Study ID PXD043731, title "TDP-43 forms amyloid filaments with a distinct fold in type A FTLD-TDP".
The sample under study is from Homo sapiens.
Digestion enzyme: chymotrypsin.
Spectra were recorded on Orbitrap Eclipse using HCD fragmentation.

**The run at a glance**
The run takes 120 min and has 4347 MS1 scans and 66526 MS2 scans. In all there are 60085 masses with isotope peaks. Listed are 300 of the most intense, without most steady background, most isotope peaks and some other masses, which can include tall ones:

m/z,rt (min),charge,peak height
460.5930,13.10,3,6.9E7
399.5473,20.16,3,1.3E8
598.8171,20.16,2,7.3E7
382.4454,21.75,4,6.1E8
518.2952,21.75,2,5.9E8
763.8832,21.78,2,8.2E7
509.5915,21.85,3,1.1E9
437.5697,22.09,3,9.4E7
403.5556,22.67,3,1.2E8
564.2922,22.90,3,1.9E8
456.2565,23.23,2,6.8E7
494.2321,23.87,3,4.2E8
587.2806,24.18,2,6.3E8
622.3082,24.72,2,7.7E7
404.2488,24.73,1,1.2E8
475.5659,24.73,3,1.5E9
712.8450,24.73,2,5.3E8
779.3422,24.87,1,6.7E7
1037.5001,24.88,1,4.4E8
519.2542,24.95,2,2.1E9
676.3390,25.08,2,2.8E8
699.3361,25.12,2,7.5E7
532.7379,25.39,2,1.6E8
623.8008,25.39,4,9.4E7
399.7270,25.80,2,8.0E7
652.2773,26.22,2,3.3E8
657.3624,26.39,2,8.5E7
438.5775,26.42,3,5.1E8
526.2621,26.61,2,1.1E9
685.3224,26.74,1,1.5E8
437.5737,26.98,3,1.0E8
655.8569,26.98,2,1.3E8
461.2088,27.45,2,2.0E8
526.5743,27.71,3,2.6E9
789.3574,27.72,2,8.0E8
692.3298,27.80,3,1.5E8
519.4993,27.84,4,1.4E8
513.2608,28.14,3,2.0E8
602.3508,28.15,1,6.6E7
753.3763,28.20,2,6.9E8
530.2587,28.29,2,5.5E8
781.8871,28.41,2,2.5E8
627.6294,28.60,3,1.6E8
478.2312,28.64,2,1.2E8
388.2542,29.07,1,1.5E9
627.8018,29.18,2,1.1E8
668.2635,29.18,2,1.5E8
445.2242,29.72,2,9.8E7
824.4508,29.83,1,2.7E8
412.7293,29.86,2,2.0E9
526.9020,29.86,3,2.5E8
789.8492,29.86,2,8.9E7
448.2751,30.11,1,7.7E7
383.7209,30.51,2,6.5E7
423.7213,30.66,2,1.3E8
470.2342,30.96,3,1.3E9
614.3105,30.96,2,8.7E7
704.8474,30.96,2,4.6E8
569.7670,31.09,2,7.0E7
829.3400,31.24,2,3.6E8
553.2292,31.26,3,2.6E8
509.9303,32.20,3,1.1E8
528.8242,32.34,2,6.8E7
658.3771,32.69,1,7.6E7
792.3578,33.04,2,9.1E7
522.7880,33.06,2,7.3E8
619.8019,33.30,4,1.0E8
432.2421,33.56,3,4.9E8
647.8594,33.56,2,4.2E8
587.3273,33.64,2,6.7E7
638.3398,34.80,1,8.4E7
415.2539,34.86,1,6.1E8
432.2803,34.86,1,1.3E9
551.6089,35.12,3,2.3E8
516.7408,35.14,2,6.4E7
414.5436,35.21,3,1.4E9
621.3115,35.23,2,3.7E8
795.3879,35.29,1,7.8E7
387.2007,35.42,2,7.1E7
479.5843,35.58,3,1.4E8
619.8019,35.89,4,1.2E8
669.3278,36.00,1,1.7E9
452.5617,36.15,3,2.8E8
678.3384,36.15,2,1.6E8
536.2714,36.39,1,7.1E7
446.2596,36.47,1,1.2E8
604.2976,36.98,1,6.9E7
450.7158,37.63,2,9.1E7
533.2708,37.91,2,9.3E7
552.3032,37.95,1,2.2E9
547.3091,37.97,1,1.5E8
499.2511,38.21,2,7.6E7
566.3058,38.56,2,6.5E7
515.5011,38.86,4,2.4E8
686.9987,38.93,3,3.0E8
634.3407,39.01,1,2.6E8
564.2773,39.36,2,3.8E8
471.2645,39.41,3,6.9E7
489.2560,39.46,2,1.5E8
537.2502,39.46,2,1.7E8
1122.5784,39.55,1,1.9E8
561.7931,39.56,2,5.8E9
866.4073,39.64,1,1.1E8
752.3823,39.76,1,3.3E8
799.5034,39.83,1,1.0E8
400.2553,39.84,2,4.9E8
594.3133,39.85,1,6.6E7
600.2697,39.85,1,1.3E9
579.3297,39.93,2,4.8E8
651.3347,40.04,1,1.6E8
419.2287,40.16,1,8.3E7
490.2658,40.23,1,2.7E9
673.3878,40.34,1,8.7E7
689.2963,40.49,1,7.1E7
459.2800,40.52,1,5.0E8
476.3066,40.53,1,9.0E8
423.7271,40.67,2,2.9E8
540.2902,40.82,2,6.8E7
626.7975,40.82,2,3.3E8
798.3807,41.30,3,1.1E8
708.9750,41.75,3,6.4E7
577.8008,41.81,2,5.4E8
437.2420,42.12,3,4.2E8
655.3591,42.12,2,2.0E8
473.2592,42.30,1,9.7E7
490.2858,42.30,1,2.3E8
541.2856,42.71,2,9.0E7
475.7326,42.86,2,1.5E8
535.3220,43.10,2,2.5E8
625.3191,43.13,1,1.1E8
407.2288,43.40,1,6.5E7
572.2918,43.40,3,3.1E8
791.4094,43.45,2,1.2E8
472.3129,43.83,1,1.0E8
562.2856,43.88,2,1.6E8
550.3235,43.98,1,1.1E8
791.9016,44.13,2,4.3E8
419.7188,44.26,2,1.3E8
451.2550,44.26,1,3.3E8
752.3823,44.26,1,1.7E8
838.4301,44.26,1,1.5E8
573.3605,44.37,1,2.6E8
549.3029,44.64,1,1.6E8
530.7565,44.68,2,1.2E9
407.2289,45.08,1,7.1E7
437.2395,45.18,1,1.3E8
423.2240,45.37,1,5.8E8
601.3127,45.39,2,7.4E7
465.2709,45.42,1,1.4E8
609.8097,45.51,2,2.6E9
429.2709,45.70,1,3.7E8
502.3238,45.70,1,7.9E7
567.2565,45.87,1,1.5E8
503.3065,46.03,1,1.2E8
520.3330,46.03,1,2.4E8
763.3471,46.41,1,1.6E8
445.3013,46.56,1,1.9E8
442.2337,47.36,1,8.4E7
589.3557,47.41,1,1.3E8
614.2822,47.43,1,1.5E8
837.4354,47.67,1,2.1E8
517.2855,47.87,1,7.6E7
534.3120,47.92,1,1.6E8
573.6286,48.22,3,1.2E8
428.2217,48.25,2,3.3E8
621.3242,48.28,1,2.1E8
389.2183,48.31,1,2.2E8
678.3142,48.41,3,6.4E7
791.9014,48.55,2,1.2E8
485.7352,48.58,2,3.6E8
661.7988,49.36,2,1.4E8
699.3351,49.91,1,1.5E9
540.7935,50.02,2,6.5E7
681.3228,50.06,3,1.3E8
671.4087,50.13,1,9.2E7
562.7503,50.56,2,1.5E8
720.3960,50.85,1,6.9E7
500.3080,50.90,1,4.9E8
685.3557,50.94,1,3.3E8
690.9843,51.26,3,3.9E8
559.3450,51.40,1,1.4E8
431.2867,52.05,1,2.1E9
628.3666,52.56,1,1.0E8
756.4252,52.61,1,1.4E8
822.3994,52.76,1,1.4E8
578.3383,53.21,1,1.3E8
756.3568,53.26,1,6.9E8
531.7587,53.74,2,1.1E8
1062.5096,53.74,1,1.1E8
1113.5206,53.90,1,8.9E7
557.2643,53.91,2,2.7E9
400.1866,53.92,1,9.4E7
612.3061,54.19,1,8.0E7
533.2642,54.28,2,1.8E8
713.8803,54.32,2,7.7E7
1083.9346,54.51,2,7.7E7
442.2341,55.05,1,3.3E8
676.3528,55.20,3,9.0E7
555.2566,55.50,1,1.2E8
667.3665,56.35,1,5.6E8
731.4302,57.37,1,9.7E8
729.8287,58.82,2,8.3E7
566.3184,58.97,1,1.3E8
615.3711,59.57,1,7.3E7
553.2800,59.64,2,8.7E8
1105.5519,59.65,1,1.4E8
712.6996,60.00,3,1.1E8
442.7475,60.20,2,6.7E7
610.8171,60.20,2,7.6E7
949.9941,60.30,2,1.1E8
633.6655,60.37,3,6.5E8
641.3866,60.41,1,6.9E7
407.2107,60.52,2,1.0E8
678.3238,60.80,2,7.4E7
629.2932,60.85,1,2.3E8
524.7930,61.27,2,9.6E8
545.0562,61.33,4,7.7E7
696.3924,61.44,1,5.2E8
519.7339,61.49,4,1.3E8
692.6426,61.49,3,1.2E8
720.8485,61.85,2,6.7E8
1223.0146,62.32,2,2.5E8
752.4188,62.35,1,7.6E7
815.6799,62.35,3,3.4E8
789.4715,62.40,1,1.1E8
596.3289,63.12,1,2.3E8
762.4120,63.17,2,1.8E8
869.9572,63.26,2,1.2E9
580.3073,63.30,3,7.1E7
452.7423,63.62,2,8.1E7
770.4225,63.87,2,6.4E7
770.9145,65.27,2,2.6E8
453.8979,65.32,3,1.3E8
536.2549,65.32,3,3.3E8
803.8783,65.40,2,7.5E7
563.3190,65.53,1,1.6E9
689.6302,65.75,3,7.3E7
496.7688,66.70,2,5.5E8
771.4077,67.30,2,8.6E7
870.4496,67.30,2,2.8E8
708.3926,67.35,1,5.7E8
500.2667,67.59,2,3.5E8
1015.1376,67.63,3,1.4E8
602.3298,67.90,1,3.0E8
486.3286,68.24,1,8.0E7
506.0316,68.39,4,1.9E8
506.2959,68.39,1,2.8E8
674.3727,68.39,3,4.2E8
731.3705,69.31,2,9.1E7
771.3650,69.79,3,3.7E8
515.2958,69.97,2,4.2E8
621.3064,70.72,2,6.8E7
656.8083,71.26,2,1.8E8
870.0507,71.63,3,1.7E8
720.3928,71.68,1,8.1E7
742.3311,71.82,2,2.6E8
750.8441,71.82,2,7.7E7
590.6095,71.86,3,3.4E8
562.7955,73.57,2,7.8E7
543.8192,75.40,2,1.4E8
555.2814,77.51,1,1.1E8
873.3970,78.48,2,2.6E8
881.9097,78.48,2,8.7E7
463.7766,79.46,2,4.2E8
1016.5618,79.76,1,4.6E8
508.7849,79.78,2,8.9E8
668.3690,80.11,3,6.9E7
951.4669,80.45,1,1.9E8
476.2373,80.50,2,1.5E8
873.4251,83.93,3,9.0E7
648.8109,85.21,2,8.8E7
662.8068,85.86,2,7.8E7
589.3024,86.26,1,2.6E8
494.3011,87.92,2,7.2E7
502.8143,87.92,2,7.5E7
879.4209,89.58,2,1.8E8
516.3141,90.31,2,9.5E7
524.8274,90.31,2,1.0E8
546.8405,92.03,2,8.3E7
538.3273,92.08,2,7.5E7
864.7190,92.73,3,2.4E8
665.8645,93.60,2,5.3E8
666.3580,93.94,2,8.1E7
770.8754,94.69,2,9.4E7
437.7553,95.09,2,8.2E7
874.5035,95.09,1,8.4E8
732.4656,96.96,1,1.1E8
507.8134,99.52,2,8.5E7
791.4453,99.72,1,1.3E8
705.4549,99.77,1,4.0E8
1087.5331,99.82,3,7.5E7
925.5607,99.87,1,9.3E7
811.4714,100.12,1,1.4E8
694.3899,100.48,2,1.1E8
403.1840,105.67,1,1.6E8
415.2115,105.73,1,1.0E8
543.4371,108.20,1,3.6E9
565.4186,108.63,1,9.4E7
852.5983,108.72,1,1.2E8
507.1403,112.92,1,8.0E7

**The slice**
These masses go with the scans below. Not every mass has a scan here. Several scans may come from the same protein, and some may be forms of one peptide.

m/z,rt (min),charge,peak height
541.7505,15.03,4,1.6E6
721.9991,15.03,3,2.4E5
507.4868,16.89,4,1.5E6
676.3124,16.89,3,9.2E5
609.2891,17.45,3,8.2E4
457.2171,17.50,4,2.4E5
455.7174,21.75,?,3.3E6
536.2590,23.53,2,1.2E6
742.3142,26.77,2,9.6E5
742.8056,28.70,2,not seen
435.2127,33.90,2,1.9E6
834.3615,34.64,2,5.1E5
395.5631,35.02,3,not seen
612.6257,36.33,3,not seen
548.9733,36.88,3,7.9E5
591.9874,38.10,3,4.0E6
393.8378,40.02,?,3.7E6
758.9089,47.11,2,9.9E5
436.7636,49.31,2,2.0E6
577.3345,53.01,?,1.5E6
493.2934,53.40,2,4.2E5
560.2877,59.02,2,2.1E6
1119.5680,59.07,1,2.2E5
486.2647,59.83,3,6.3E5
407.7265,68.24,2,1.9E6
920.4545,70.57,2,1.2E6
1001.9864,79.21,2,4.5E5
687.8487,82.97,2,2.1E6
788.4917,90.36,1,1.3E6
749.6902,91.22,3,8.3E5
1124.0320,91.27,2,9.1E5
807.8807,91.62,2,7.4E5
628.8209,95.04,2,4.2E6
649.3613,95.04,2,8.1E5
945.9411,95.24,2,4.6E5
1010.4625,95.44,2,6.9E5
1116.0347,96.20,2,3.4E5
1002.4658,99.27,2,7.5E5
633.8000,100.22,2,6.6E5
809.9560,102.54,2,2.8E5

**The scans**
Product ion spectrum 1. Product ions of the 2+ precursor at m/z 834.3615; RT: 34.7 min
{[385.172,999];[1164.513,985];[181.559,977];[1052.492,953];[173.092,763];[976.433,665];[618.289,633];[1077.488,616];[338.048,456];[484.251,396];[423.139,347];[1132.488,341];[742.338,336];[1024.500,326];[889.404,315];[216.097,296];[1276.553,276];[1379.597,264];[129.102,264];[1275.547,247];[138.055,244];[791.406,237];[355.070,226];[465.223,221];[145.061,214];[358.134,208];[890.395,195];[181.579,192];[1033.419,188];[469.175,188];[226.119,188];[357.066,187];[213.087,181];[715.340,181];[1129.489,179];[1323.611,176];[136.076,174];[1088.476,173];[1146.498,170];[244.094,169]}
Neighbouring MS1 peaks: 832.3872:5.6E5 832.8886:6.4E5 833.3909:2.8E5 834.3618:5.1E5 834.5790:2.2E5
Peptide call: GSGSSQSTSFEQ(deam)HGTGL
Probability correct: 95%
From: Filaggrin-2 (FLG2, Q5D862)
Annotated peaks: y5 = 484.25; y7 = 742.34; y8 = 889.40; y9 = 976.43; y10 = 1077.49; y11 = 1164.51; y13 = 1379.60; b2 = 145.06; y11-H2O = 1146.50; y12-NH3 = 1275.55; b5-H2O = 358.13; int(GTG) = 216.10; y12-NH3+i = 1276.55

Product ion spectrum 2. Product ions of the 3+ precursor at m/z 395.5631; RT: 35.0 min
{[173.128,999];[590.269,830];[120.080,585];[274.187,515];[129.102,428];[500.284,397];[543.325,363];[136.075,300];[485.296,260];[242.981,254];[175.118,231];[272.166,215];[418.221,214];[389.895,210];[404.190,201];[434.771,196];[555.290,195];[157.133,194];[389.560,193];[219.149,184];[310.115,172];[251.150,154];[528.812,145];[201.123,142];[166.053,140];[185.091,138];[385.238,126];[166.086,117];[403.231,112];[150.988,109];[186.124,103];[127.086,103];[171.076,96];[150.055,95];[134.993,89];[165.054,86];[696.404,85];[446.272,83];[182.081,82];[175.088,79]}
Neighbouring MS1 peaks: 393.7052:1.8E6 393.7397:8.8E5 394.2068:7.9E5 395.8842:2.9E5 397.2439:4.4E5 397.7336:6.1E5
Peptide call: QSTVRLPEVR
Probability correct: 99%
From: Immunoglobulin superfamily member 21 (IGSF21, Q96ID5)
Annotated peaks: y1 = 175.12; y2 = 274.19; y3 = 403.23; y4 = 500.28; y6^2 = 385.24; y7^2 = 434.77; y8^2 = 485.30; y9^2 = 528.81; b5-NH3 = 555.29; parent-H2O^3 = 389.56; parent-H2O^3+i = 389.90

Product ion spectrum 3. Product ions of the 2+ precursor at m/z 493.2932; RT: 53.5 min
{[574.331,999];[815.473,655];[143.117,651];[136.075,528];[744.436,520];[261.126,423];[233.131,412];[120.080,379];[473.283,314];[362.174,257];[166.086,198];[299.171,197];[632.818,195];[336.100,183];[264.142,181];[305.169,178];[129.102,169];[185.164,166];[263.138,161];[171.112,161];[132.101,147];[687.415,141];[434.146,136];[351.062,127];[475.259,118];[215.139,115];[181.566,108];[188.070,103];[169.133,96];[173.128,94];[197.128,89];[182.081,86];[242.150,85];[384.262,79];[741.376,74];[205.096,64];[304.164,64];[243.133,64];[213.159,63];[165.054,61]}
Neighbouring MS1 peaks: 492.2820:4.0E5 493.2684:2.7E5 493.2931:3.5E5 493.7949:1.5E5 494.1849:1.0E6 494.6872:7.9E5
Peptide call: GIAGITGARGL
Probability correct: 99%
From: Collagen alpha-1(III) chain (COL3A1, P02461)
Annotated peaks: y1 = 132.10; y5 = 473.28; y6 = 574.33; y7 = 687.42; y8 = 744.44; y9 = 815.47; b2 = 171.11; b3 = 242.15; b4 = 299.17; a2 = 143.12; int(IT-H2O) = 197.13; int(IT) = 215.14

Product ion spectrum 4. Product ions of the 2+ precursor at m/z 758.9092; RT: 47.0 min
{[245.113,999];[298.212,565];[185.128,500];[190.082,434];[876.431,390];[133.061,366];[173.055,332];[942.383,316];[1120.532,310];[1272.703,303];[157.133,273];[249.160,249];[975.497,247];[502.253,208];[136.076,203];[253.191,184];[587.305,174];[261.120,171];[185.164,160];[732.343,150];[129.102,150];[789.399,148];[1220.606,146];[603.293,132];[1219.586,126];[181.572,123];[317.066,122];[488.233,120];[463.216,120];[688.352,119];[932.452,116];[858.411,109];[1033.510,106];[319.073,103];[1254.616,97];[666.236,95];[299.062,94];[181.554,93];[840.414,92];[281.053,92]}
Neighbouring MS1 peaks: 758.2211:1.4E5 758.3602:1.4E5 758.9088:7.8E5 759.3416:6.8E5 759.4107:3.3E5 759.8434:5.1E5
Peptide call: IAIVSTTVETKEPE
Probability correct: 99%
From: Rab GDP dissociation inhibitor beta (GDI2, P50395)
Annotated peaks: y2 = 245.11; y4 = 502.25; y5 = 603.29; y6 = 732.34; y8 = 932.45; y9 = 1033.51; y10 = 1120.53; y11 = 1219.59; b2 = 185.13; b3 = 298.21; b12 = 1272.70; a2 = 157.13; int(ETKE) = 488.23

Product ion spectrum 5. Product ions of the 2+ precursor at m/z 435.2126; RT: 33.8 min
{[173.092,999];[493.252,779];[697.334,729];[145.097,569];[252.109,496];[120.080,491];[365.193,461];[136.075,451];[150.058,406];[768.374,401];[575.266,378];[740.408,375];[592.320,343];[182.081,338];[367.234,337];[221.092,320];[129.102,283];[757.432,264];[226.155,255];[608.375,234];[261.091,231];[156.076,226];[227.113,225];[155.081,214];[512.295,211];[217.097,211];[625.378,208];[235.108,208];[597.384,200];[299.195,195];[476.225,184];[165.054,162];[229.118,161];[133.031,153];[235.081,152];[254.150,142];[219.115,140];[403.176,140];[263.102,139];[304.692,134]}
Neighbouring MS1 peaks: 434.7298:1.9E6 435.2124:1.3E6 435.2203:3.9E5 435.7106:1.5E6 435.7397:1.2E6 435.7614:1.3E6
Peptide call: TAMRDLY
Probability correct: 98%
From: Ras-related protein Rap-1A (RAP1A, P62834) (or a close relative)
Annotated peaks: y1 = 182.08; y5 = 697.33; y6 = 768.37; b2 = 173.09; b5 = 575.27; b2-H2O = 155.08; a2 = 145.10; int(MRD) = 403.18; immonium Y = 136.08

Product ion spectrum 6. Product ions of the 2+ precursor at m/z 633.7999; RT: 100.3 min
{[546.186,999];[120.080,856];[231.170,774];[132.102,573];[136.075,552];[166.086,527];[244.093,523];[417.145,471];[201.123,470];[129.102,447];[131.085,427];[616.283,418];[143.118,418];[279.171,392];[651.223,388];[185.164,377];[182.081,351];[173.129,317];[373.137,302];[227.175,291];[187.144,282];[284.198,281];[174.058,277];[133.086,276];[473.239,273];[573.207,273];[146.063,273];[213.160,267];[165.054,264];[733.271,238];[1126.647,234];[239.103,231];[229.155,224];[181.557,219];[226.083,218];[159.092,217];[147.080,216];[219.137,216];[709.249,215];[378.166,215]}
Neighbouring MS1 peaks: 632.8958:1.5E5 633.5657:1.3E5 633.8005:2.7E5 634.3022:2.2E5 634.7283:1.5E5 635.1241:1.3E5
Peptide call: (ac)-MNEEYDVIVL
Probability correct: 99%
From: Rab GDP dissociation inhibitor beta (GDI2, P50395)
Annotated peaks: y1 = 132.10; y2 = 231.17; b1 = 174.06; b3 = 417.15; b4 = 546.19; b5 = 709.25; y2-H2O = 213.16; a1 = 146.06; int(NEE) = 373.14; int(YDV) = 378.17; immonium Y = 136.08

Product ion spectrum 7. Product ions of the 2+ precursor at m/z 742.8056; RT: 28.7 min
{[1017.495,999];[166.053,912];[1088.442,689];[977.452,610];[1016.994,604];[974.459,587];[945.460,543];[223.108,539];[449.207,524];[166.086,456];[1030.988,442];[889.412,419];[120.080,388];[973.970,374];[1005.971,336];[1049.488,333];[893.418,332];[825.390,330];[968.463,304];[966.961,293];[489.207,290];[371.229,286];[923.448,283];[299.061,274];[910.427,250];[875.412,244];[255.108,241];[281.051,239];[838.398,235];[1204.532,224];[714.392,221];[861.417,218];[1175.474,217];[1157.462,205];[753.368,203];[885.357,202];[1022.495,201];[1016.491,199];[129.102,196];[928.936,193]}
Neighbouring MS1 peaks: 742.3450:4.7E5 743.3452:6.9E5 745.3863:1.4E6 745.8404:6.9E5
Peptide call: SGFGQ(deam)HGSGSGQSSGF
Probability correct: 60%
Close rivals: SGFGQHGSGSGQ(deam)SSGF, 25%
From: Filaggrin-2 (FLG2, Q5D862)
Annotated peaks under the best match: y1 = 166.09; y2 = 223.11; b12 = 1088.44; b13 = 1175.47; b10-H2O = 885.36; b13-H2O = 1157.46; immonium F = 120.08

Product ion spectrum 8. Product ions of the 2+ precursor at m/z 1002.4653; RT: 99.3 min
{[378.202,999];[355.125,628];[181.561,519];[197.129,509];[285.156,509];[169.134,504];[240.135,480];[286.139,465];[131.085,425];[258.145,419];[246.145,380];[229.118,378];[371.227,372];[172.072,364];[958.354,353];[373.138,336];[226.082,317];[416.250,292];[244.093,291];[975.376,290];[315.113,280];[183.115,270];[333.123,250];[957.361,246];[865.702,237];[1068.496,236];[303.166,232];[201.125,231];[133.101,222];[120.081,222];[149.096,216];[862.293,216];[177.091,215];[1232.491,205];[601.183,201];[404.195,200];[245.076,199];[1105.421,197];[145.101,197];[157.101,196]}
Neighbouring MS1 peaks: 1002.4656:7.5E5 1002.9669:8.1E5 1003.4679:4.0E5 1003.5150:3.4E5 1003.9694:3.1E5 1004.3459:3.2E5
Peptide call: ENEMDENLEQVSGIIGNL
Probability correct: 90%
From: Synaptosomal-associated protein 25 (SNAP25, P60880)
Annotated peaks: y2 = 246.15; y3 = 303.17; y4 = 416.25; b2 = 244.09; b3 = 373.14; b7 = 862.29; b8 = 975.38; b10 = 1232.49; y2-NH3 = 229.12; y3-H2O = 285.16; y3-NH3 = 286.14; b2-H2O = 226.08; b3-H2O = 355.13; b8-H2O = 957.36; b8-NH3 = 958.35; int(SGI-H2O) = 240.14; int(SGI) = 258.15; int(SGII) = 371.23

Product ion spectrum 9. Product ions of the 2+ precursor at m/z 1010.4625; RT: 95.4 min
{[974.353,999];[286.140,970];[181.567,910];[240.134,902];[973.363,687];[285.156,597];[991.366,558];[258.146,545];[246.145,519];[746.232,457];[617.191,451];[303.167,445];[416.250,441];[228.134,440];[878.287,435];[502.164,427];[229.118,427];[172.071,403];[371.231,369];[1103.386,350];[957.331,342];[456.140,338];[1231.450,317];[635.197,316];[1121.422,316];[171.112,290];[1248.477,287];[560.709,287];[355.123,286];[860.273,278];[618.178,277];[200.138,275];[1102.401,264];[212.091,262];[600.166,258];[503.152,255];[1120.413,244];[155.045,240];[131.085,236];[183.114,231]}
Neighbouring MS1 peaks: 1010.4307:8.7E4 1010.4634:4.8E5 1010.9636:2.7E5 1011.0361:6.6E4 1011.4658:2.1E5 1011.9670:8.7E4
Against scan 8, the neutral mass is about 15.99 Da heavier. The peaks in common include scan 8's y2, y3 and y4. Shifted by that mass: scan 8's b7 to 878.29, b8 to 991.37, b10 to 1248.48.
Peptide call: ENEM(ox)DENLEQVSGIIGNL
Probability correct: 90%
From: Synaptosomal-associated protein 25 (SNAP25, P60880)
Annotated peaks: y2 = 246.15; y3 = 303.17; y4 = 416.25; b5 = 635.20; b7 = 878.29; b8 = 991.37; b9 = 1120.41; b10 = 1248.48; y2-H2O = 228.13; y2-NH3 = 229.12; y3-H2O = 285.16; y3-NH3 = 286.14; b3-H2O = 355.12; b4-H2O = 502.16; b5-H2O = 617.19; b5-NH3 = 618.18; b6-H2O = 746.23; b7-H2O = 860.27; b8-H2O = 973.36; b8-NH3 = 974.35; b9-H2O = 1102.40; b9-NH3 = 1103.39; b10-NH3 = 1231.45; int(GI) = 171.11; int(GN) = 172.07; int(SGI-H2O) = 240.13; int(SGI) = 258.15; int(SGII) = 371.23; b9+i = 1121.42

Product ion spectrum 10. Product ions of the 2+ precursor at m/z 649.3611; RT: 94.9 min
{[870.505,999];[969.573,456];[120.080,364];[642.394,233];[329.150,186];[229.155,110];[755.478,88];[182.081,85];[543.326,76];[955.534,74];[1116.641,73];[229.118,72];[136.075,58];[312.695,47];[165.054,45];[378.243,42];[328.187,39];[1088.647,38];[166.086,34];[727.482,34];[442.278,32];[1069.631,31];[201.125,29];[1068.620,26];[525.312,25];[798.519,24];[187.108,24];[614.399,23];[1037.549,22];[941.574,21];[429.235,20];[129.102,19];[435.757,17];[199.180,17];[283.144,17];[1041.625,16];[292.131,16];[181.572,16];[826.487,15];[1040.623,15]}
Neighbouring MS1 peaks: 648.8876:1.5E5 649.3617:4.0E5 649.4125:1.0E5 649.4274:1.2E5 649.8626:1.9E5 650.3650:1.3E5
Peptide call: RSVVTVIDVFY
Probability correct: 99%
From: Filaggrin-2 (FLG2, Q5D862)
Annotated peaks: y1 = 182.08; y2 = 329.15; b4 = 442.28; b5 = 543.33; b6 = 642.39; b7 = 755.48; b7^2 = 378.24; b8 = 870.51; b8^2 = 435.76; b9 = 969.57; b10 = 1116.64; b5-H2O = 525.31; b6-H2O^2 = 312.70; a6 = 614.40; a7 = 727.48; a9 = 941.57; a10 = 1088.65; int(SV) = 187.11; int(VT) = 201.13; int(ID) = 229.12; int(VID) = 328.19; int(TVID) = 429.24; immonium F = 120.08; immonium Y = 136.08

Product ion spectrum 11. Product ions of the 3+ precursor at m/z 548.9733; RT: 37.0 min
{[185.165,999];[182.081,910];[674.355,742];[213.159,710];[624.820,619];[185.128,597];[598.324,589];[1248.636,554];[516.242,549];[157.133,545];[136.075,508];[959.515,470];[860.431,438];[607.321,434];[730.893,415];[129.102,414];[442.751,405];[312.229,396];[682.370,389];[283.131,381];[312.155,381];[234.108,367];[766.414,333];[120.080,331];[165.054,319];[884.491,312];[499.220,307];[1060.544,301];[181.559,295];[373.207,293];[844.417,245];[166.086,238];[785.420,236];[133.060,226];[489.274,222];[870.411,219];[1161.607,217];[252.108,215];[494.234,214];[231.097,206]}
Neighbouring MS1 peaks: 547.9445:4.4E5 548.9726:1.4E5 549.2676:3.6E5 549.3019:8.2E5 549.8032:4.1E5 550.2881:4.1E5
Compared with scan 4, the neutral mass is about 128.09 Da heavier. Recurring here: scan 4's b2. Shifted by that mass: that scan's y2 to 373.21 (y3 here), y6 to 860.43 (y7 here), y8 to 1060.54 (y9 here), y9 to 1161.61 (y10 here), y10 to 1248.64 (y11 here).
Peptide call: IAIVSTTVETKEPEK
Probability correct: 99%
From: Rab GDP dissociation inhibitor beta (GDI2, P50395)
Annotated peaks: y3 = 373.21; y7 = 860.43; y8 = 959.52; y9 = 1060.54; y10 = 1161.61; y11 = 1248.64; y11^2 = 624.82; y12^2 = 674.36; y13^2 = 730.89; y14^2 = 766.41; b2 = 185.13; y1-H2O = 129.10; a2 = 157.13

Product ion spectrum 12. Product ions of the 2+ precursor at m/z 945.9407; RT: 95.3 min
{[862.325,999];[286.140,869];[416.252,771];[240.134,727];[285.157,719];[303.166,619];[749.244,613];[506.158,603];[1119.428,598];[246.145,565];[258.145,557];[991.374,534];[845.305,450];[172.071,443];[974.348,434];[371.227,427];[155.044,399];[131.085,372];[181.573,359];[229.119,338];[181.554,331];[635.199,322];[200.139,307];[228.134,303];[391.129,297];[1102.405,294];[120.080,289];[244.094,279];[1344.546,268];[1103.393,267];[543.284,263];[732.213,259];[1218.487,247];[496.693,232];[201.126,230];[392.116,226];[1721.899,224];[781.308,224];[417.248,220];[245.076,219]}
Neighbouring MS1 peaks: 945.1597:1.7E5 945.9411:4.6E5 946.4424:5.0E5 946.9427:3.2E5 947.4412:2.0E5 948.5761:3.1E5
Against scan 9, the neutral mass is about 129.04 Da lighter. The peaks in common include that scan's y2, y3 and y4. Moved by the same mass: scan 9's b5 to 506.16 (b4 here), b7 to 749.24 (b6 here), b8 to 862.33 (b7 here), b9 to 991.37 (b8 here), b10 to 1119.43 (b9 here).
Peptide call: NEM(ox)DENLEQVSGIIGNL
Probability correct: 99%
From: Synaptosomal-associated protein 25 (SNAP25, P60880)
Annotated peaks: y2 = 246.15; y3 = 303.17; y4 = 416.25; b2 = 244.09; b3 = 391.13; b4 = 506.16; b5 = 635.20; b6 = 749.24; b7 = 862.33; b8 = 991.37; b9 = 1119.43; b10 = 1218.49; y2-H2O = 228.13; y2-NH3 = 229.12; y3-H2O = 285.16; y3-NH3 = 286.14; b6-NH3 = 732.21; b7-NH3 = 845.31; b8-NH3 = 974.35; b9-NH3 = 1102.41; b12-H2O = 1344.55; int(GN) = 172.07; int(SGI-H2O) = 240.13; int(DE) = 245.08; int(SGI) = 258.15; int(SGII) = 371.23; int(EM(ox)D) = 392.12

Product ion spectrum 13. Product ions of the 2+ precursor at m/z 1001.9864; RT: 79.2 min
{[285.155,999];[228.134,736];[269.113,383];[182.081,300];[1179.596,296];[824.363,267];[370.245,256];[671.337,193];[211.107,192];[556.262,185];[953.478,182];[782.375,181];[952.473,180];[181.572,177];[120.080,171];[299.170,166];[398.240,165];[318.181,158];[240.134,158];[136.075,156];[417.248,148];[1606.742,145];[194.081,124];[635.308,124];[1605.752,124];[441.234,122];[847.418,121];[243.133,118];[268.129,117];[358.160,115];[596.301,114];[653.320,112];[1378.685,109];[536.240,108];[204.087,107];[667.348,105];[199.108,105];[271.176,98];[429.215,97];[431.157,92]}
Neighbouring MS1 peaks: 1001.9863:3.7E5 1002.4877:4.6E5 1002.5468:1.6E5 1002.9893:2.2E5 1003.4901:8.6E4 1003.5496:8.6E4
Peptide call: VQGIFVEKYDPTIEDSY
Probability correct: 90%
From: Ras-related protein Rap-1A (RAP1A, P62834) (or a close relative)
Annotated peaks: y1 = 182.08; y2 = 269.11; y7 = 824.36; y13 = 1605.75; b2 = 228.13; b3 = 285.16; b4 = 398.24; b10 = 1179.60; b2-NH3 = 211.11; b3-NH3 = 268.13; a4 = 370.25; int(PT) = 199.11; int(IE) = 243.13; int(QGI) = 299.17; int(GIF) = 318.18; int(IED) = 358.16; int(GIFV) = 417.25; int(PTIE) = 441.23; int(PTIED) = 556.26; immonium F = 120.08; immonium Y = 136.08; y13+i = 1606.74

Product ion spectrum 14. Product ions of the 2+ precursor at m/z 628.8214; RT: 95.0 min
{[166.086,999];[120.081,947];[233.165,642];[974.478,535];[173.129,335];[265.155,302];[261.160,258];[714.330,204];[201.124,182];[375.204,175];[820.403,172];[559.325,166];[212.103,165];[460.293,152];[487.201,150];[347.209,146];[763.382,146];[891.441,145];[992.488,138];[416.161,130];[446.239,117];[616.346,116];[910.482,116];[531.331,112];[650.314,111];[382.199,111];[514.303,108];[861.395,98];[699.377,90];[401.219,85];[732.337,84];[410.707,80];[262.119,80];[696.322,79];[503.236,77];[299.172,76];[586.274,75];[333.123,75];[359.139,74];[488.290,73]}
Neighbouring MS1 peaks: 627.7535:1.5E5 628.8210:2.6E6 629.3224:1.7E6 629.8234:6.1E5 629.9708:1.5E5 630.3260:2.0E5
Peptide call: LFGGLAGM(ox)GATVF
Probability correct: 99%
From: Mitochondrial 2-oxoglutarate/malate carrier protein (SLC25A11, Q02978)
Annotated peaks: y1 = 166.09; y2 = 265.16; b2 = 261.16; b4 = 375.20; b5 = 488.29; b6 = 559.33; b7 = 616.35; b8 = 763.38; b9 = 820.40; b10 = 891.44; b11 = 992.49; b11-H2O = 974.48; a2 = 233.17; a4 = 347.21; a5 = 460.29; a6 = 531.33; int(TV-CO) = 173.13; int(TV) = 201.12; int(FGG) = 262.12; int(GGLA) = 299.17; int(AGM(ox)G) = 333.12; immonium F = 120.08

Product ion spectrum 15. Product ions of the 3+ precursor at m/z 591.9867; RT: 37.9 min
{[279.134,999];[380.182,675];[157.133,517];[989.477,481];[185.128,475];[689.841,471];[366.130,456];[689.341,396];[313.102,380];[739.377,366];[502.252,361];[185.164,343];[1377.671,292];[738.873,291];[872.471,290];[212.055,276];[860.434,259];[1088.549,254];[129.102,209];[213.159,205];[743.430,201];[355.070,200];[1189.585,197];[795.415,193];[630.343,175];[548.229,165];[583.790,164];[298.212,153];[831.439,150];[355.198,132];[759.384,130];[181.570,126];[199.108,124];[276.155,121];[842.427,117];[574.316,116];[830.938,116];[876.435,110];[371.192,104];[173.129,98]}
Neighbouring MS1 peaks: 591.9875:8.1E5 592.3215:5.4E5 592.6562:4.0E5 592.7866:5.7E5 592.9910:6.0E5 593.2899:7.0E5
Compared with scan 11, the neutral mass is about 129.04 Da heavier. Recurring here: scan 11's b2. Shifted by that mass: that scan's y3 to 502.25 (y4 here), y7 to 989.48 (y8 here), y8 to 1088.55 (y9 here), y9 to 1189.59 (y10 here), y11 to 1377.67 (y12 here).
Peptide call: IAIVSTTVETKEPEKE
Probability correct: 98%
From: Rab GDP dissociation inhibitor beta (GDI2, P50395)
Annotated peaks: y2 = 276.16; y4 = 502.25; y6 = 759.38; y7 = 860.43; y8 = 989.48; y9 = 1088.55; y10 = 1189.59; y12 = 1377.67; y12^2 = 689.34; y13^2 = 738.87; y14^2 = 795.42; y15^2 = 830.94; b2 = 185.13; b3 = 298.21; y6-H2O^2 = 371.19; y7-H2O = 842.43; a2 = 157.13; int(IV-CO) = 185.16; int(IV) = 213.16; int(KEP) = 355.20; y12^2+i = 689.84; y13^2+i = 739.38; y15^2+i = 831.44

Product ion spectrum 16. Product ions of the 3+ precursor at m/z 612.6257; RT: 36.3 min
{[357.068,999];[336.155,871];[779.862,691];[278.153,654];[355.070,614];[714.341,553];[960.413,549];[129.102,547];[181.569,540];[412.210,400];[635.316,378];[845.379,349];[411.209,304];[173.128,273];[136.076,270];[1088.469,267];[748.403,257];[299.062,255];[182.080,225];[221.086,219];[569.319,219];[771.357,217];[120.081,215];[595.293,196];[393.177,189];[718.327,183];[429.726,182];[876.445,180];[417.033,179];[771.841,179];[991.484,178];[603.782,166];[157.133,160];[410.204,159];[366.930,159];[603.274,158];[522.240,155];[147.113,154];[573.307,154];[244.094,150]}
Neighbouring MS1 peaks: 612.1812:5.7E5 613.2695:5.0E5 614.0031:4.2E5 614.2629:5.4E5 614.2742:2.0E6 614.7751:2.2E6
Peptide call: ERIEEGMDQINKDMK
Probability correct: 99%
From: Synaptosomal-associated protein 25 (SNAP25, P60880)
Annotated peaks: y1 = 147.11; y2 = 278.15; y3 = 393.18; y5 = 635.32; y6 = 748.40; y7 = 876.45; y8 = 991.48; b6 = 714.34; b7 = 845.38; b8 = 960.41; b9 = 1088.47; b13^2 = 779.86; y1-H2O = 129.10; y7-H2O^2 = 429.73; b13-NH3^2 = 771.36

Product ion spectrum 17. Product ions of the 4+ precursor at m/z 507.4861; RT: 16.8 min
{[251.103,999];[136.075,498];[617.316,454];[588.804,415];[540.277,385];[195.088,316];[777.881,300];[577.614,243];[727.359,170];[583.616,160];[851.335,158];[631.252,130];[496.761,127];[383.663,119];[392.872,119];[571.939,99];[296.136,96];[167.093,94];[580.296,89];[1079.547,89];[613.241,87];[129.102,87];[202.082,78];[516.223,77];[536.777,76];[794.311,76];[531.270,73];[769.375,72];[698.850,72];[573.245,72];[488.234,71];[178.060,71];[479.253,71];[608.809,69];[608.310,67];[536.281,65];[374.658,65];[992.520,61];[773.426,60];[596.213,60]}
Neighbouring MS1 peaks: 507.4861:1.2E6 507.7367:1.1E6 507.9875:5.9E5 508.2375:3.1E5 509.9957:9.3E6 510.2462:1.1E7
Peptide call: DYGHTGYGPSGGSRKSISNS
Probability correct: 90%
From: Filaggrin-2 (FLG2, Q5D862)
Annotated peaks: y10 = 992.52; y10^2 = 496.76; y11 = 1079.55; y11^2 = 540.28; y12^2 = 588.80; y12^3 = 392.87; y13^2 = 617.32; y14^2 = 698.85; y15^2 = 727.36; y16^2 = 777.88; y18^3 = 583.62; b6 = 631.25; b7 = 794.31; b8 = 851.34; y2-H2O = 202.08; y7-H2O = 773.43; y11-H2O^2 = 531.27; y12-NH3^2 = 580.30; y13-H2O^2 = 608.31; y16-NH3^2 = 769.38; b6-H2O = 613.24; a2 = 251.10; int(GH-CO) = 167.09; int(GH) = 195.09; int(GHT) = 296.14; immonium Y = 136.08; y13-H2O^2+i = 608.81

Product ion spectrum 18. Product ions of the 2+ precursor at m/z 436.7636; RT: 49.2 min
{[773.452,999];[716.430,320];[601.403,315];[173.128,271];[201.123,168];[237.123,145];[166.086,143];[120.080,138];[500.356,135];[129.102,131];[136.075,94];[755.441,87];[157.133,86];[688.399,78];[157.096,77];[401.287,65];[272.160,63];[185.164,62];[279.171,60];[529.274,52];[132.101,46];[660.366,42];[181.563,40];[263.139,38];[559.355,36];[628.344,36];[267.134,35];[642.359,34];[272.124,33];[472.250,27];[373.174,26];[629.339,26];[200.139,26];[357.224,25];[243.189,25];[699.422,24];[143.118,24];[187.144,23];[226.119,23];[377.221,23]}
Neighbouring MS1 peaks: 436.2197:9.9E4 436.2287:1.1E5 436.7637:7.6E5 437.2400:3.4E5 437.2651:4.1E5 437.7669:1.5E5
Peptide call: VGDTVRIL
Probability correct: 99%
From: Immunoglobulin superfamily member 21 (IGSF21, Q96ID5)
Annotated peaks: y1 = 132.10; y3 = 401.29; y4 = 500.36; y5 = 601.40; y6 = 716.43; y7 = 773.45; b2 = 157.10; b3 = 272.12; b4 = 373.17; b6 = 628.34; y7-H2O = 755.44; a2 = 129.10; int(TV-CO) = 173.13; int(TV) = 201.12; int(TVR) = 357.22; int(DTVR) = 472.25

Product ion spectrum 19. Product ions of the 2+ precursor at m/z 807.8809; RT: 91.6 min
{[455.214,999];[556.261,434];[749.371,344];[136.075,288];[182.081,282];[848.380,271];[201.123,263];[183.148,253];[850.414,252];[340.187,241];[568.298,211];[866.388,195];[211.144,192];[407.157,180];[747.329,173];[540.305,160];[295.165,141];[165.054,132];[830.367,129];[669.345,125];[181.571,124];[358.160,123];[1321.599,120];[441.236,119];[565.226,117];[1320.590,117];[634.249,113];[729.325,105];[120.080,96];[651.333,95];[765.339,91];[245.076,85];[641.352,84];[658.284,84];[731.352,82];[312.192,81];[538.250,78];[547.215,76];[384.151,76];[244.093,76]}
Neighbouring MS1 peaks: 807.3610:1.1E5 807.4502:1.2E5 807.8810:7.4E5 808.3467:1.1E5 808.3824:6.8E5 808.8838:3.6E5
Peptide call: YGGESASITPLEDLY
Probability correct: 90%
From: Rab GDP dissociation inhibitor beta (GDI2, P50395)
Annotated peaks: y1 = 182.08; y2 = 295.17; y6 = 749.37; y7 = 850.41; b4 = 407.16; b6 = 565.23; b8 = 765.34; b9 = 866.39; b13 = 1320.59; y6-H2O = 731.35; b6-H2O = 547.22; b7-H2O = 634.25; b8-H2O = 747.33; b9-H2O = 848.38; int(GGE) = 244.09; int(ITP) = 312.19; int(PLE) = 340.19; int(LED) = 358.16; int(TPLE) = 441.24; int(PLED) = 455.21; int(PLEDL) = 568.30; immonium Y = 136.08; b13+i = 1321.60

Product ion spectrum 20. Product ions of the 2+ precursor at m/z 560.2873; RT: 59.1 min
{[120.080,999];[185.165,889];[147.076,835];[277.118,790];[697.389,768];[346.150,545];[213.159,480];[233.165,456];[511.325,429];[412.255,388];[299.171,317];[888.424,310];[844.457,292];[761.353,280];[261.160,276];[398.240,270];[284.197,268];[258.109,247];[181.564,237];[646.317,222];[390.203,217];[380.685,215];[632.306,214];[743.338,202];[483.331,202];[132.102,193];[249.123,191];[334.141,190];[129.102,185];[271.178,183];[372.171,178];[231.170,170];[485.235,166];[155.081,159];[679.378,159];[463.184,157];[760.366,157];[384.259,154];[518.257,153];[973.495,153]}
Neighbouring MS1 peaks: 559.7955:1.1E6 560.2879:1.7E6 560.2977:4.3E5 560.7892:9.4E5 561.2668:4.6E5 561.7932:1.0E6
Peptide call: IVAAGVGEFEAG
Probability correct: 99%
From: Elongation factor 1-alpha 1 (EEF1A1, P68104) (or a close relative)
Annotated peaks: y2 = 147.08; b2 = 213.16; b3 = 284.20; b5 = 412.26; b6 = 511.33; b8 = 697.39; b9 = 844.46; b10 = 973.50; y3-H2O = 258.11; b8-H2O = 679.38; a2 = 185.17; a5 = 384.26; a6 = 483.33; int(EF-CO) = 249.12; int(EF) = 277.12; int(VAAG) = 299.17; int(GEF) = 334.14; int(GEFE) = 463.18; immonium F = 120.08

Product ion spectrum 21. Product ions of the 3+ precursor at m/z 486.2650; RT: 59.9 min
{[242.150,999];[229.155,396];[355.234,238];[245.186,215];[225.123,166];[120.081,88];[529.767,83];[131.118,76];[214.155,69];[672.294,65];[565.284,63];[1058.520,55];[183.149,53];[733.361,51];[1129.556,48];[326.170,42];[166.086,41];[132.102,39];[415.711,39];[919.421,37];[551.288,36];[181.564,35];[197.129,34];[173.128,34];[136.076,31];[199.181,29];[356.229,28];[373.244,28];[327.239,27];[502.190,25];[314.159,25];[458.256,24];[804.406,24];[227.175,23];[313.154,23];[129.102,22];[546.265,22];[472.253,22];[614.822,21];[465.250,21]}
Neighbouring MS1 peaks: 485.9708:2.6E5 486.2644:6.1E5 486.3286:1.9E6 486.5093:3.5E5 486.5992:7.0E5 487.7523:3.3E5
Peptide call: FKRDGEPIDAVPL
Probability correct: 99%
From: Immunoglobulin superfamily member 21 (IGSF21, Q96ID5)
Annotated peaks: y1 = 132.10; y2 = 229.16; b6 = 733.36; b7^2 = 415.71; b8^2 = 472.25; b9 = 1058.52; b9^2 = 529.77; b10 = 1129.56; b10^2 = 565.28; b11^2 = 614.82; int(PID) = 326.17; immonium F = 120.08

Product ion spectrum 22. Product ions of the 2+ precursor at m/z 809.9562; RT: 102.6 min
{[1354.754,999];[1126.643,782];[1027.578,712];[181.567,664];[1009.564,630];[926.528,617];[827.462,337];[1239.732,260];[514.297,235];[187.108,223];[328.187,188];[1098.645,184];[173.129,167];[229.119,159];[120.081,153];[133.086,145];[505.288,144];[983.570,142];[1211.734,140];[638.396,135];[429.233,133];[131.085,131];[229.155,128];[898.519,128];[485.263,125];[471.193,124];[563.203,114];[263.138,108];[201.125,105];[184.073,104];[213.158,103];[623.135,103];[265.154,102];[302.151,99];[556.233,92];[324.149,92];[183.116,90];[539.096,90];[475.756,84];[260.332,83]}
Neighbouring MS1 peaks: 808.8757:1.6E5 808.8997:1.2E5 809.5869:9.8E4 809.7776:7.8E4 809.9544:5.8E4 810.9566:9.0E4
Peptide call: (ac)-TDLLRSVVTVIDVF
Probability correct: 99%
From: Filaggrin-2 (FLG2, Q5D862)
Annotated peaks: y2 = 265.15; b4 = 485.26; b7 = 827.46; b8 = 926.53; b9 = 1027.58; b9^2 = 514.30; b10 = 1126.64; b11 = 1239.73; b12 = 1354.75; b9-H2O = 1009.56; b9-H2O^2 = 505.29; a10 = 1098.65; a11 = 1211.73; int(VT-CO) = 173.13; int(SV) = 187.11; int(VT) = 201.13; int(VI) = 213.16; int(DL) = 229.12; int(VID) = 328.19; int(TVID) = 429.23; immonium F = 120.08

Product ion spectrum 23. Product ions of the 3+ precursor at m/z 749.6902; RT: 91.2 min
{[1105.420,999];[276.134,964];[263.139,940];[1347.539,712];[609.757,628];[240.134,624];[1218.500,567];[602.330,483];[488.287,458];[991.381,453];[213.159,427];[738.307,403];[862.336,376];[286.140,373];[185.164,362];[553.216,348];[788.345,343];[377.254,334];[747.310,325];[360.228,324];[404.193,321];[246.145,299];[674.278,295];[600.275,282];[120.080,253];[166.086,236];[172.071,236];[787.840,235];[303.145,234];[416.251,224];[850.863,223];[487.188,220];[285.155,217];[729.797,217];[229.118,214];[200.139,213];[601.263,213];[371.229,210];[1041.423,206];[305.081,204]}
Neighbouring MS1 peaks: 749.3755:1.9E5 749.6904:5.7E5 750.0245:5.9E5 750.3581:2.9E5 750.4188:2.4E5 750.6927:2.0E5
Against scan 9, the neutral mass is about 227.14 Da heavier. Shared peaks include scan 9's y2 and y4. Moved by the same mass: that scan's b5 to 862.34 (b7 here), b7 to 1105.42 (b9 here), b8 to 1218.50 (b10 here), b9 to 1347.54 (b11 here).
Peptide call: ARENEM(ox)DENLEQVSGIIGNL
Probability correct: 99%
From: Synaptosomal-associated protein 25 (SNAP25, P60880)
Annotated peaks: y2 = 246.15; y4 = 416.25; b5 = 600.28; b6 = 747.31; b7 = 862.34; b8 = 991.38; b9 = 1105.42; b9^2 = 553.22; b10 = 1218.50; b10^2 = 609.76; b11 = 1347.54; b11^2 = 674.28; b12^2 = 738.31; b13^2 = 787.84; y2-NH3 = 229.12; y3-H2O = 285.16; y3-NH3 = 286.14; b8-H2O^2 = 487.19; b9-CH4SO = 1041.42; b12-NH3^2 = 729.80; b15-H2O^2 = 850.86; int(GN) = 172.07; int(SGII) = 371.23; b13^2+i = 788.35

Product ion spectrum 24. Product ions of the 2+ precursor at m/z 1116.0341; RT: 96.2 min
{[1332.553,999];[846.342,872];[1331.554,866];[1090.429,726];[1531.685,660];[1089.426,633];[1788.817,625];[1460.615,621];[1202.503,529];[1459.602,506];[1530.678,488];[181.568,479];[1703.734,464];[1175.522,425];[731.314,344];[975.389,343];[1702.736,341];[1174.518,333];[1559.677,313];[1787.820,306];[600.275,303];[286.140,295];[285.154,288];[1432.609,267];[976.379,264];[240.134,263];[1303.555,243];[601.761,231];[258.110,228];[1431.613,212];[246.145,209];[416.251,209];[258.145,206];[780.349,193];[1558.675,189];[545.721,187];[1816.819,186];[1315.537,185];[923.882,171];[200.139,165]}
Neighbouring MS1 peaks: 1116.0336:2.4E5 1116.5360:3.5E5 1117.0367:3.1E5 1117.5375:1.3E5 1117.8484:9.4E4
Relative to scan 23, the neutral mass is about 16.00 Da lighter. Recurring here: that scan's b5, y2 and y4. Shifted by that mass: that scan's b6 to 731.31, b7 to 846.34, b8 to 975.39, b9 to 1089.43, b10 to 1202.50.
Peptide call: ARENEMDENLEQVSGIIGNL
Probability correct: 99%
From: Synaptosomal-associated protein 25 (SNAP25, P60880)
Annotated peaks: y2 = 246.15; y4 = 416.25; b5 = 600.28; b6 = 731.31; b7 = 846.34; b8 = 975.39; b9 = 1089.43; b10 = 1202.50; b10^2 = 601.76; b11 = 1331.55; b12 = 1459.60; b13 = 1558.68; b15 = 1702.74; y3-H2O = 285.15; y3-NH3 = 286.14; a10 = 1174.52; a11 = 1303.56; a12 = 1431.61; a13 = 1530.68; int(SGI-H2O) = 240.13; int(SGI) = 258.15; b9+i = 1090.43; a10+i = 1175.52; b11+i = 1332.55; a12+i = 1432.61; b12+i = 1460.62; a13+i = 1531.69; b13+i = 1559.68; b15+i = 1703.73

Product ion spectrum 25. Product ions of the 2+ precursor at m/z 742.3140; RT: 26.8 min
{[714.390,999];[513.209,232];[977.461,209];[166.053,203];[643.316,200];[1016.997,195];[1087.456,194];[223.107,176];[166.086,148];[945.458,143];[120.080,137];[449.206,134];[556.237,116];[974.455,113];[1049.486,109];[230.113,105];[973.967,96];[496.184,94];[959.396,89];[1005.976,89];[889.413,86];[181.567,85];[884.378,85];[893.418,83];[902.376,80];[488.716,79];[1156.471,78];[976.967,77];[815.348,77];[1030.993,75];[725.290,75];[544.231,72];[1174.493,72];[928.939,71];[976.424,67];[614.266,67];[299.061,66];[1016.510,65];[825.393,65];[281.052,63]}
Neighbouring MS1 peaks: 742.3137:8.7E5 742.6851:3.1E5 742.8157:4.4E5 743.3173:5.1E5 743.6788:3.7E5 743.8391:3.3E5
Peptide call: SGFGQHGSGSGQSSGF
Probability correct: 99%
From: Filaggrin-2 (FLG2, Q5D862)
Annotated peaks: y1 = 166.09; y2 = 223.11; b6 = 614.27; b9 = 815.35; b10 = 902.38; b11 = 959.40; b12 = 1087.46; b12^2 = 544.23; b13 = 1174.49; b13-H2O = 1156.47; immonium F = 120.08

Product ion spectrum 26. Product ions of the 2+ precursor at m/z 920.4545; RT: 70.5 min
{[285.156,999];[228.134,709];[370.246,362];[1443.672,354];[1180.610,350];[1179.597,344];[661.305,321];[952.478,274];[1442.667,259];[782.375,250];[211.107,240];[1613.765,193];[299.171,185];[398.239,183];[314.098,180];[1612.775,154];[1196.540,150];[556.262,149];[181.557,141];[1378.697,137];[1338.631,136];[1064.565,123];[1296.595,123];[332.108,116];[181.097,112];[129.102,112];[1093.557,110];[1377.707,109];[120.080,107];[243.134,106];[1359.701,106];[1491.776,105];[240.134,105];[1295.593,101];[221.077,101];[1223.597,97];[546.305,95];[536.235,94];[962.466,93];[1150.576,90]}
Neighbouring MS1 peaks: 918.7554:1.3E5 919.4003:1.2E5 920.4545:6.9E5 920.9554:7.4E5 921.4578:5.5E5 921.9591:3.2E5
Relative to scan 13, this peptide measures about 163.06 Da lighter. Shared peaks include that scan's b2, b3, b4 and b10. Moved by the same mass: scan 13's y7 to 661.31 (y6 here), y13 to 1442.67 (y12 here).
Peptide call: VQGIFVEKYDPTIEDS
Probability correct: 99%
From: Ras-related protein Rap-1A (RAP1A, P62834) (or a close relative)
Annotated peaks: y2 = 221.08; y6 = 661.31; y10 = 1196.54; y11 = 1295.59; y12 = 1442.67; y14 = 1612.78; b2 = 228.13; b3 = 285.16; b4 = 398.24; b9 = 1064.57; b10 = 1179.60; b12 = 1377.71; y3-H2O = 332.11; b2-NH3 = 211.11; b12-H2O = 1359.70; a4 = 370.25; int(IE) = 243.13; int(QGI) = 299.17; int(EKYD) = 536.24; int(PTIED) = 556.26; immonium F = 120.08; b10+i = 1180.61; y11+i = 1296.60; y12+i = 1443.67; y14+i = 1613.77

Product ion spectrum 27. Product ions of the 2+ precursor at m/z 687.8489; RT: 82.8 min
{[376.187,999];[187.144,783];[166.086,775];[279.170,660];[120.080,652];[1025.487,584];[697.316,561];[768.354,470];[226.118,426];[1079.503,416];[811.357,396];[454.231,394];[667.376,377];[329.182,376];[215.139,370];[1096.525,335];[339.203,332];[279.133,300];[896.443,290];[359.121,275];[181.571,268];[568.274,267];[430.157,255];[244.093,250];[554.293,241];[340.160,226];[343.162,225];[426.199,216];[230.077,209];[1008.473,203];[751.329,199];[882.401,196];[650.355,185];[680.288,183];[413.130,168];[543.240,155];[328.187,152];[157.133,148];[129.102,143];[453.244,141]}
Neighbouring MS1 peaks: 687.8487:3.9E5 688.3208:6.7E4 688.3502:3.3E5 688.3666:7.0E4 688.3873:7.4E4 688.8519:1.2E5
Peptide call: TLNPQIDNEALF
Probability correct: 99%
From: Immunoglobulin superfamily member 21 (IGSF21, Q96ID5)
Annotated peaks: y1 = 166.09; y2 = 279.17; b2 = 215.14; b3 = 329.18; b5 = 554.29; b6 = 667.38; b8 = 896.44; b9 = 1025.49; b10 = 1096.53; b6-NH3 = 650.36; b10-NH3 = 1079.50; a2 = 187.14; int(PQ) = 226.12; int(DN) = 230.08; int(NE) = 244.09; int(PQI) = 339.20; int(NPQ) = 340.16; int(IDN) = 343.16; int(DNE) = 359.12; int(DNEA) = 430.16; int(LNPQ) = 453.24; int(PQID) = 454.23; int(PQIDN) = 568.27; int(PQIDNE) = 697.32; immonium F = 120.08

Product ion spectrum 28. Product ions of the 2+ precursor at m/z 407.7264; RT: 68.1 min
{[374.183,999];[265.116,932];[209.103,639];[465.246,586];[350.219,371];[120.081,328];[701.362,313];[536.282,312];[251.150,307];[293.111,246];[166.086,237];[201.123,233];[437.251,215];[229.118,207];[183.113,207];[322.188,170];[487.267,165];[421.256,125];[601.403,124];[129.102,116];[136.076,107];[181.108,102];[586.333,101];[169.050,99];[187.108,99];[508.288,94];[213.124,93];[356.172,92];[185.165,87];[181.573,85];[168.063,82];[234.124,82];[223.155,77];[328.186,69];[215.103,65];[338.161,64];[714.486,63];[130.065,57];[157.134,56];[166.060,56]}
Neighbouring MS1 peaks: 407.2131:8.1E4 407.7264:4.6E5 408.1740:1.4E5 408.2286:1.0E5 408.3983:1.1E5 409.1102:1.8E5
Peptide call: LDVHLAF
Probability correct: 90%
From: Collagen alpha-1(III) chain (COL3A1, P02461)
Annotated peaks: y1 = 166.09; y4 = 487.27; y5 = 586.33; y6 = 701.36; b2 = 229.12; b3 = 328.19; b4 = 465.25; a2 = 201.12; a4 = 437.25; int(HLA) = 322.19; int(VHL) = 350.22; int(VHLA) = 421.26; immonium F = 120.08

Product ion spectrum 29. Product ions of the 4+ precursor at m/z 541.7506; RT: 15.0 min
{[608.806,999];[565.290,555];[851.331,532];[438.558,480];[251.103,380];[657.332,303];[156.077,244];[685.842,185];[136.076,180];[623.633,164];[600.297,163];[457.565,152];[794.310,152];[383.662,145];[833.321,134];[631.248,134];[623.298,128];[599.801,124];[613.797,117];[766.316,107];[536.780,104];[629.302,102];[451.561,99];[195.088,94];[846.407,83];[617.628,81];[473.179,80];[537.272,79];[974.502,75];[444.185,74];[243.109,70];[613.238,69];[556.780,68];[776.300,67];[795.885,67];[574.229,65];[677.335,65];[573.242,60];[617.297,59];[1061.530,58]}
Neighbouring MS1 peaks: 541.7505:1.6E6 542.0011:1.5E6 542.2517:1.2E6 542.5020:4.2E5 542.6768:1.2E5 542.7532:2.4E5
Relative to scan 17, this peptide measures about 137.06 Da heavier. The peaks in common include scan 17's b6, b7 and b8. Moved by the same mass, divided by the ion's charge: scan 17's y10^2 to 565.29 (y11^2 here), y11^2 to 608.81 (y12^2 here), y12^2 to 657.33 (y13^2 here), y12^3 to 438.56 (y13^3 here), y13^2 to 685.84 (y14^2 here).
Peptide call: DYGHTGYGPSGGSRKSISNSH
Probability correct: 99%
From: Filaggrin-2 (FLG2, Q5D862)
Annotated peaks: y1 = 156.08; y2 = 243.11; y4 = 444.19; y10^2 = 536.78; y11^2 = 565.29; y12^2 = 608.81; y13^2 = 657.33; y13^3 = 438.56; y14^2 = 685.84; y14^3 = 457.57; y16^2 = 795.89; y17^2 = 846.41; y19^3 = 629.30; b4 = 473.18; b5 = 574.23; b6 = 631.25; b7 = 794.31; b8 = 851.33; y11-NH3^2 = 556.78; y12-H2O^2 = 599.80; y12-NH3^2 = 600.30; y14-NH3^2 = 677.34; b6-H2O = 613.24; b7-H2O = 776.30; b8-H2O = 833.32; a2 = 251.10; a7 = 766.32; int(GH) = 195.09; immonium Y = 136.08

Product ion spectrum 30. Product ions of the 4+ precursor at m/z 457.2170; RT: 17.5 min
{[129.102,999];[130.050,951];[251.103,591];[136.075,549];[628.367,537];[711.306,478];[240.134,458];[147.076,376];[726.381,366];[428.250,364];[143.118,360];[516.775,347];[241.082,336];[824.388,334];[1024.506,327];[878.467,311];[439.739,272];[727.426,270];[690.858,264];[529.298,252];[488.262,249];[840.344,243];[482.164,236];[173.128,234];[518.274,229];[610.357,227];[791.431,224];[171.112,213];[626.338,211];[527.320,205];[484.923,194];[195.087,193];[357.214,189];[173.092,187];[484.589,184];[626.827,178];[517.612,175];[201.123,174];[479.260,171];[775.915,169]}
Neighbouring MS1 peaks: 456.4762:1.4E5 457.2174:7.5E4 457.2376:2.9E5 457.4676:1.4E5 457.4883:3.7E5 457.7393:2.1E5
Against scan 17, the neutral mass is about 201.08 Da lighter. Moved by the same mass, divided by the ion's charge: scan 17's y10 to 791.43 (y8 here), y11 to 878.47 (y9 here), y11^2 to 439.74 (y9^2 here), y12^2 to 488.26 (y10^2 here), y13^2 to 516.78 (y11^2 here).
Peptide call: DYGHTGYGPSGGSRKSIS
Probability correct: 90%
From: Filaggrin-2 (FLG2, Q5D862)
Annotated peaks: y8 = 791.43; y9 = 878.47; y9^2 = 439.74; y10^2 = 488.26; y11^2 = 516.78; y13^2 = 626.83; y2-H2O = 201.12; y10-H2O^2 = 479.26; a2 = 251.10; immonium Y = 136.08

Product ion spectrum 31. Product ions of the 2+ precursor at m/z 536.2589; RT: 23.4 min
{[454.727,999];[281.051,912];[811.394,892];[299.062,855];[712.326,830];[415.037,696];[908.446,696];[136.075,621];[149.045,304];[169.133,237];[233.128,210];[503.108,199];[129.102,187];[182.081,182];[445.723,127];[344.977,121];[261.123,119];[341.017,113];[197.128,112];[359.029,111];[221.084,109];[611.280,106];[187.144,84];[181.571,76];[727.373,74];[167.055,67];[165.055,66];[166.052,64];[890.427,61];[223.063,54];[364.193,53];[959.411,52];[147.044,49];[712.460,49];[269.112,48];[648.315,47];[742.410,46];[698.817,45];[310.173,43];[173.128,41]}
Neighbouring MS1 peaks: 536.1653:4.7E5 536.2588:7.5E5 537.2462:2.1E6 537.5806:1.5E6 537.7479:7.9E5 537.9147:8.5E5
Peptide call: YPVTREGSY
Probability correct: 99%
From: Epithelial membrane protein 2 (EMP2, P54851)
Annotated peaks: y1 = 182.08; y2 = 269.11; y5 = 611.28; y6 = 712.33; y7 = 811.39; y8 = 908.45; y8^2 = 454.73; b2 = 261.12; b8^2 = 445.72; a2 = 233.13; int(PV-CO) = 169.13; int(PV) = 197.13; immonium Y = 136.08

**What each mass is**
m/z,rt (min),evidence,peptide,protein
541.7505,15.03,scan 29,DYGHTGYGPSGGSRKSISNSH,FLG2
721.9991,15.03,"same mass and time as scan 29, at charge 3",DYGHTGYGPSGGSRKSISNSH,FLG2
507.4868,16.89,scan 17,DYGHTGYGPSGGSRKSISNS,FLG2
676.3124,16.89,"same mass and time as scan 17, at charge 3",DYGHTGYGPSGGSRKSISNS,FLG2
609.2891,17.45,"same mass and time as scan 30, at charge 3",DYGHTGYGPSGGSRKSIS,FLG2
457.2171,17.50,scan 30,DYGHTGYGPSGGSRKSIS,FLG2
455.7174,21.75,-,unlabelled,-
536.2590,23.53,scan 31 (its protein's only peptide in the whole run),YPVTREGSY,EMP2 (rests on one peptide)
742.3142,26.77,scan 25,SGFGQHGSGSGQSSGF,FLG2
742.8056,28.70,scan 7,SGFGQ(deam)HGSGSGQSSGF (site uncertain),FLG2
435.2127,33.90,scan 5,TAMRDLY,RAP1A (or a close relative)
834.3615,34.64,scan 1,GSGSSQSTSFEQ(deam)HGTGL,FLG2
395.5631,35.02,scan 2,QSTVRLPEVR,IGSF21
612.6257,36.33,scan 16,ERIEEGMDQINKDMK,SNAP25
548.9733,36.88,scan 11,IAIVSTTVETKEPEK,GDI2
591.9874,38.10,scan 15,IAIVSTTVETKEPEKE,GDI2
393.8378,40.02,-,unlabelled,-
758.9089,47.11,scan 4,IAIVSTTVETKEPE,GDI2
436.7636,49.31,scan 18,VGDTVRIL,IGSF21
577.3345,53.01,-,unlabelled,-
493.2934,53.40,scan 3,GIAGITGARGL,COL3A1
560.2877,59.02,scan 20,IVAAGVGEFEAG,EEF1A1 (or a close relative)
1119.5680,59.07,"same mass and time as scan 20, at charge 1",IVAAGVGEFEAG,EEF1A1 (or a close relative)
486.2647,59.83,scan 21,FKRDGEPIDAVPL,IGSF21
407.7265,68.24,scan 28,LDVHLAF,COL3A1
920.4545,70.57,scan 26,VQGIFVEKYDPTIEDS,RAP1A (or a close relative)
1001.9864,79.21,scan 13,VQGIFVEKYDPTIEDSY,RAP1A (or a close relative)
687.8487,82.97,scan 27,TLNPQIDNEALF,IGSF21
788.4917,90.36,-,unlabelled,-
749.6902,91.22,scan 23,ARENEM(ox)DENLEQVSGIIGNL,SNAP25
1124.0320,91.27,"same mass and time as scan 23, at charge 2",ARENEM(ox)DENLEQVSGIIGNL,SNAP25
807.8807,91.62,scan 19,YGGESASITPLEDLY,GDI2
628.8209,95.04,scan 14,LFGGLAGM(ox)GATVF,SLC25A11
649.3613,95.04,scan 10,RSVVTVIDVFY,FLG2
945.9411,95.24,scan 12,NEM(ox)DENLEQVSGIIGNL,SNAP25
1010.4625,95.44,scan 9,ENEM(ox)DENLEQVSGIIGNL,SNAP25
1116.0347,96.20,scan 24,ARENEMDENLEQVSGIIGNL,SNAP25
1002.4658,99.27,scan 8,ENEMDENLEQVSGIIGNL,SNAP25
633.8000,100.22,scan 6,(ac)-MNEEYDVIVL,GDI2
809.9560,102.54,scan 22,(ac)-TDLLRSVVTVIDVF,FLG2

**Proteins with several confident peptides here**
- Scans 1, 7, 10, 17, 22, 25, 29 and 30: 7 peptides of Filaggrin-2 (FLG2, Q5D862). These scans cover residues 2-16, 420-436, 477-492 and 2355-2375 of its 2391 residues.
- Scans 2, 18, 21 and 27: 4 peptides of Immunoglobulin superfamily member 21 (IGSF21, Q96ID5). These scans cover residues 98-107, 183-195, 308-319 and 355-362 of its 467 residues.
- Scans 3 and 28: 2 peptides of Collagen alpha-1(III) chain (COL3A1, P02461). These scans cover residues 948-958 and 1350-1356 of its 1466 residues.
- Scans 4, 6, 11, 15 and 19: 5 peptides of Rab GDP dissociation inhibitor beta (GDI2, P50395). These scans cover residues 1-10, 39-53 and 350-365 of its 445 residues.
- Scans 5, 13 and 26: 3 peptides of Ras-related protein Rap-1A (RAP1A, P62834). These scans cover residues 24-40 and 65-71 of its 184 residues. Each could also come from a close relative.
- Scans 8, 9, 12, 16, 23 and 24: 4 peptides of Synaptosomal-associated protein 25 (SNAP25, P60880). These scans cover residues 58-72 and 141-160 of its 206 residues.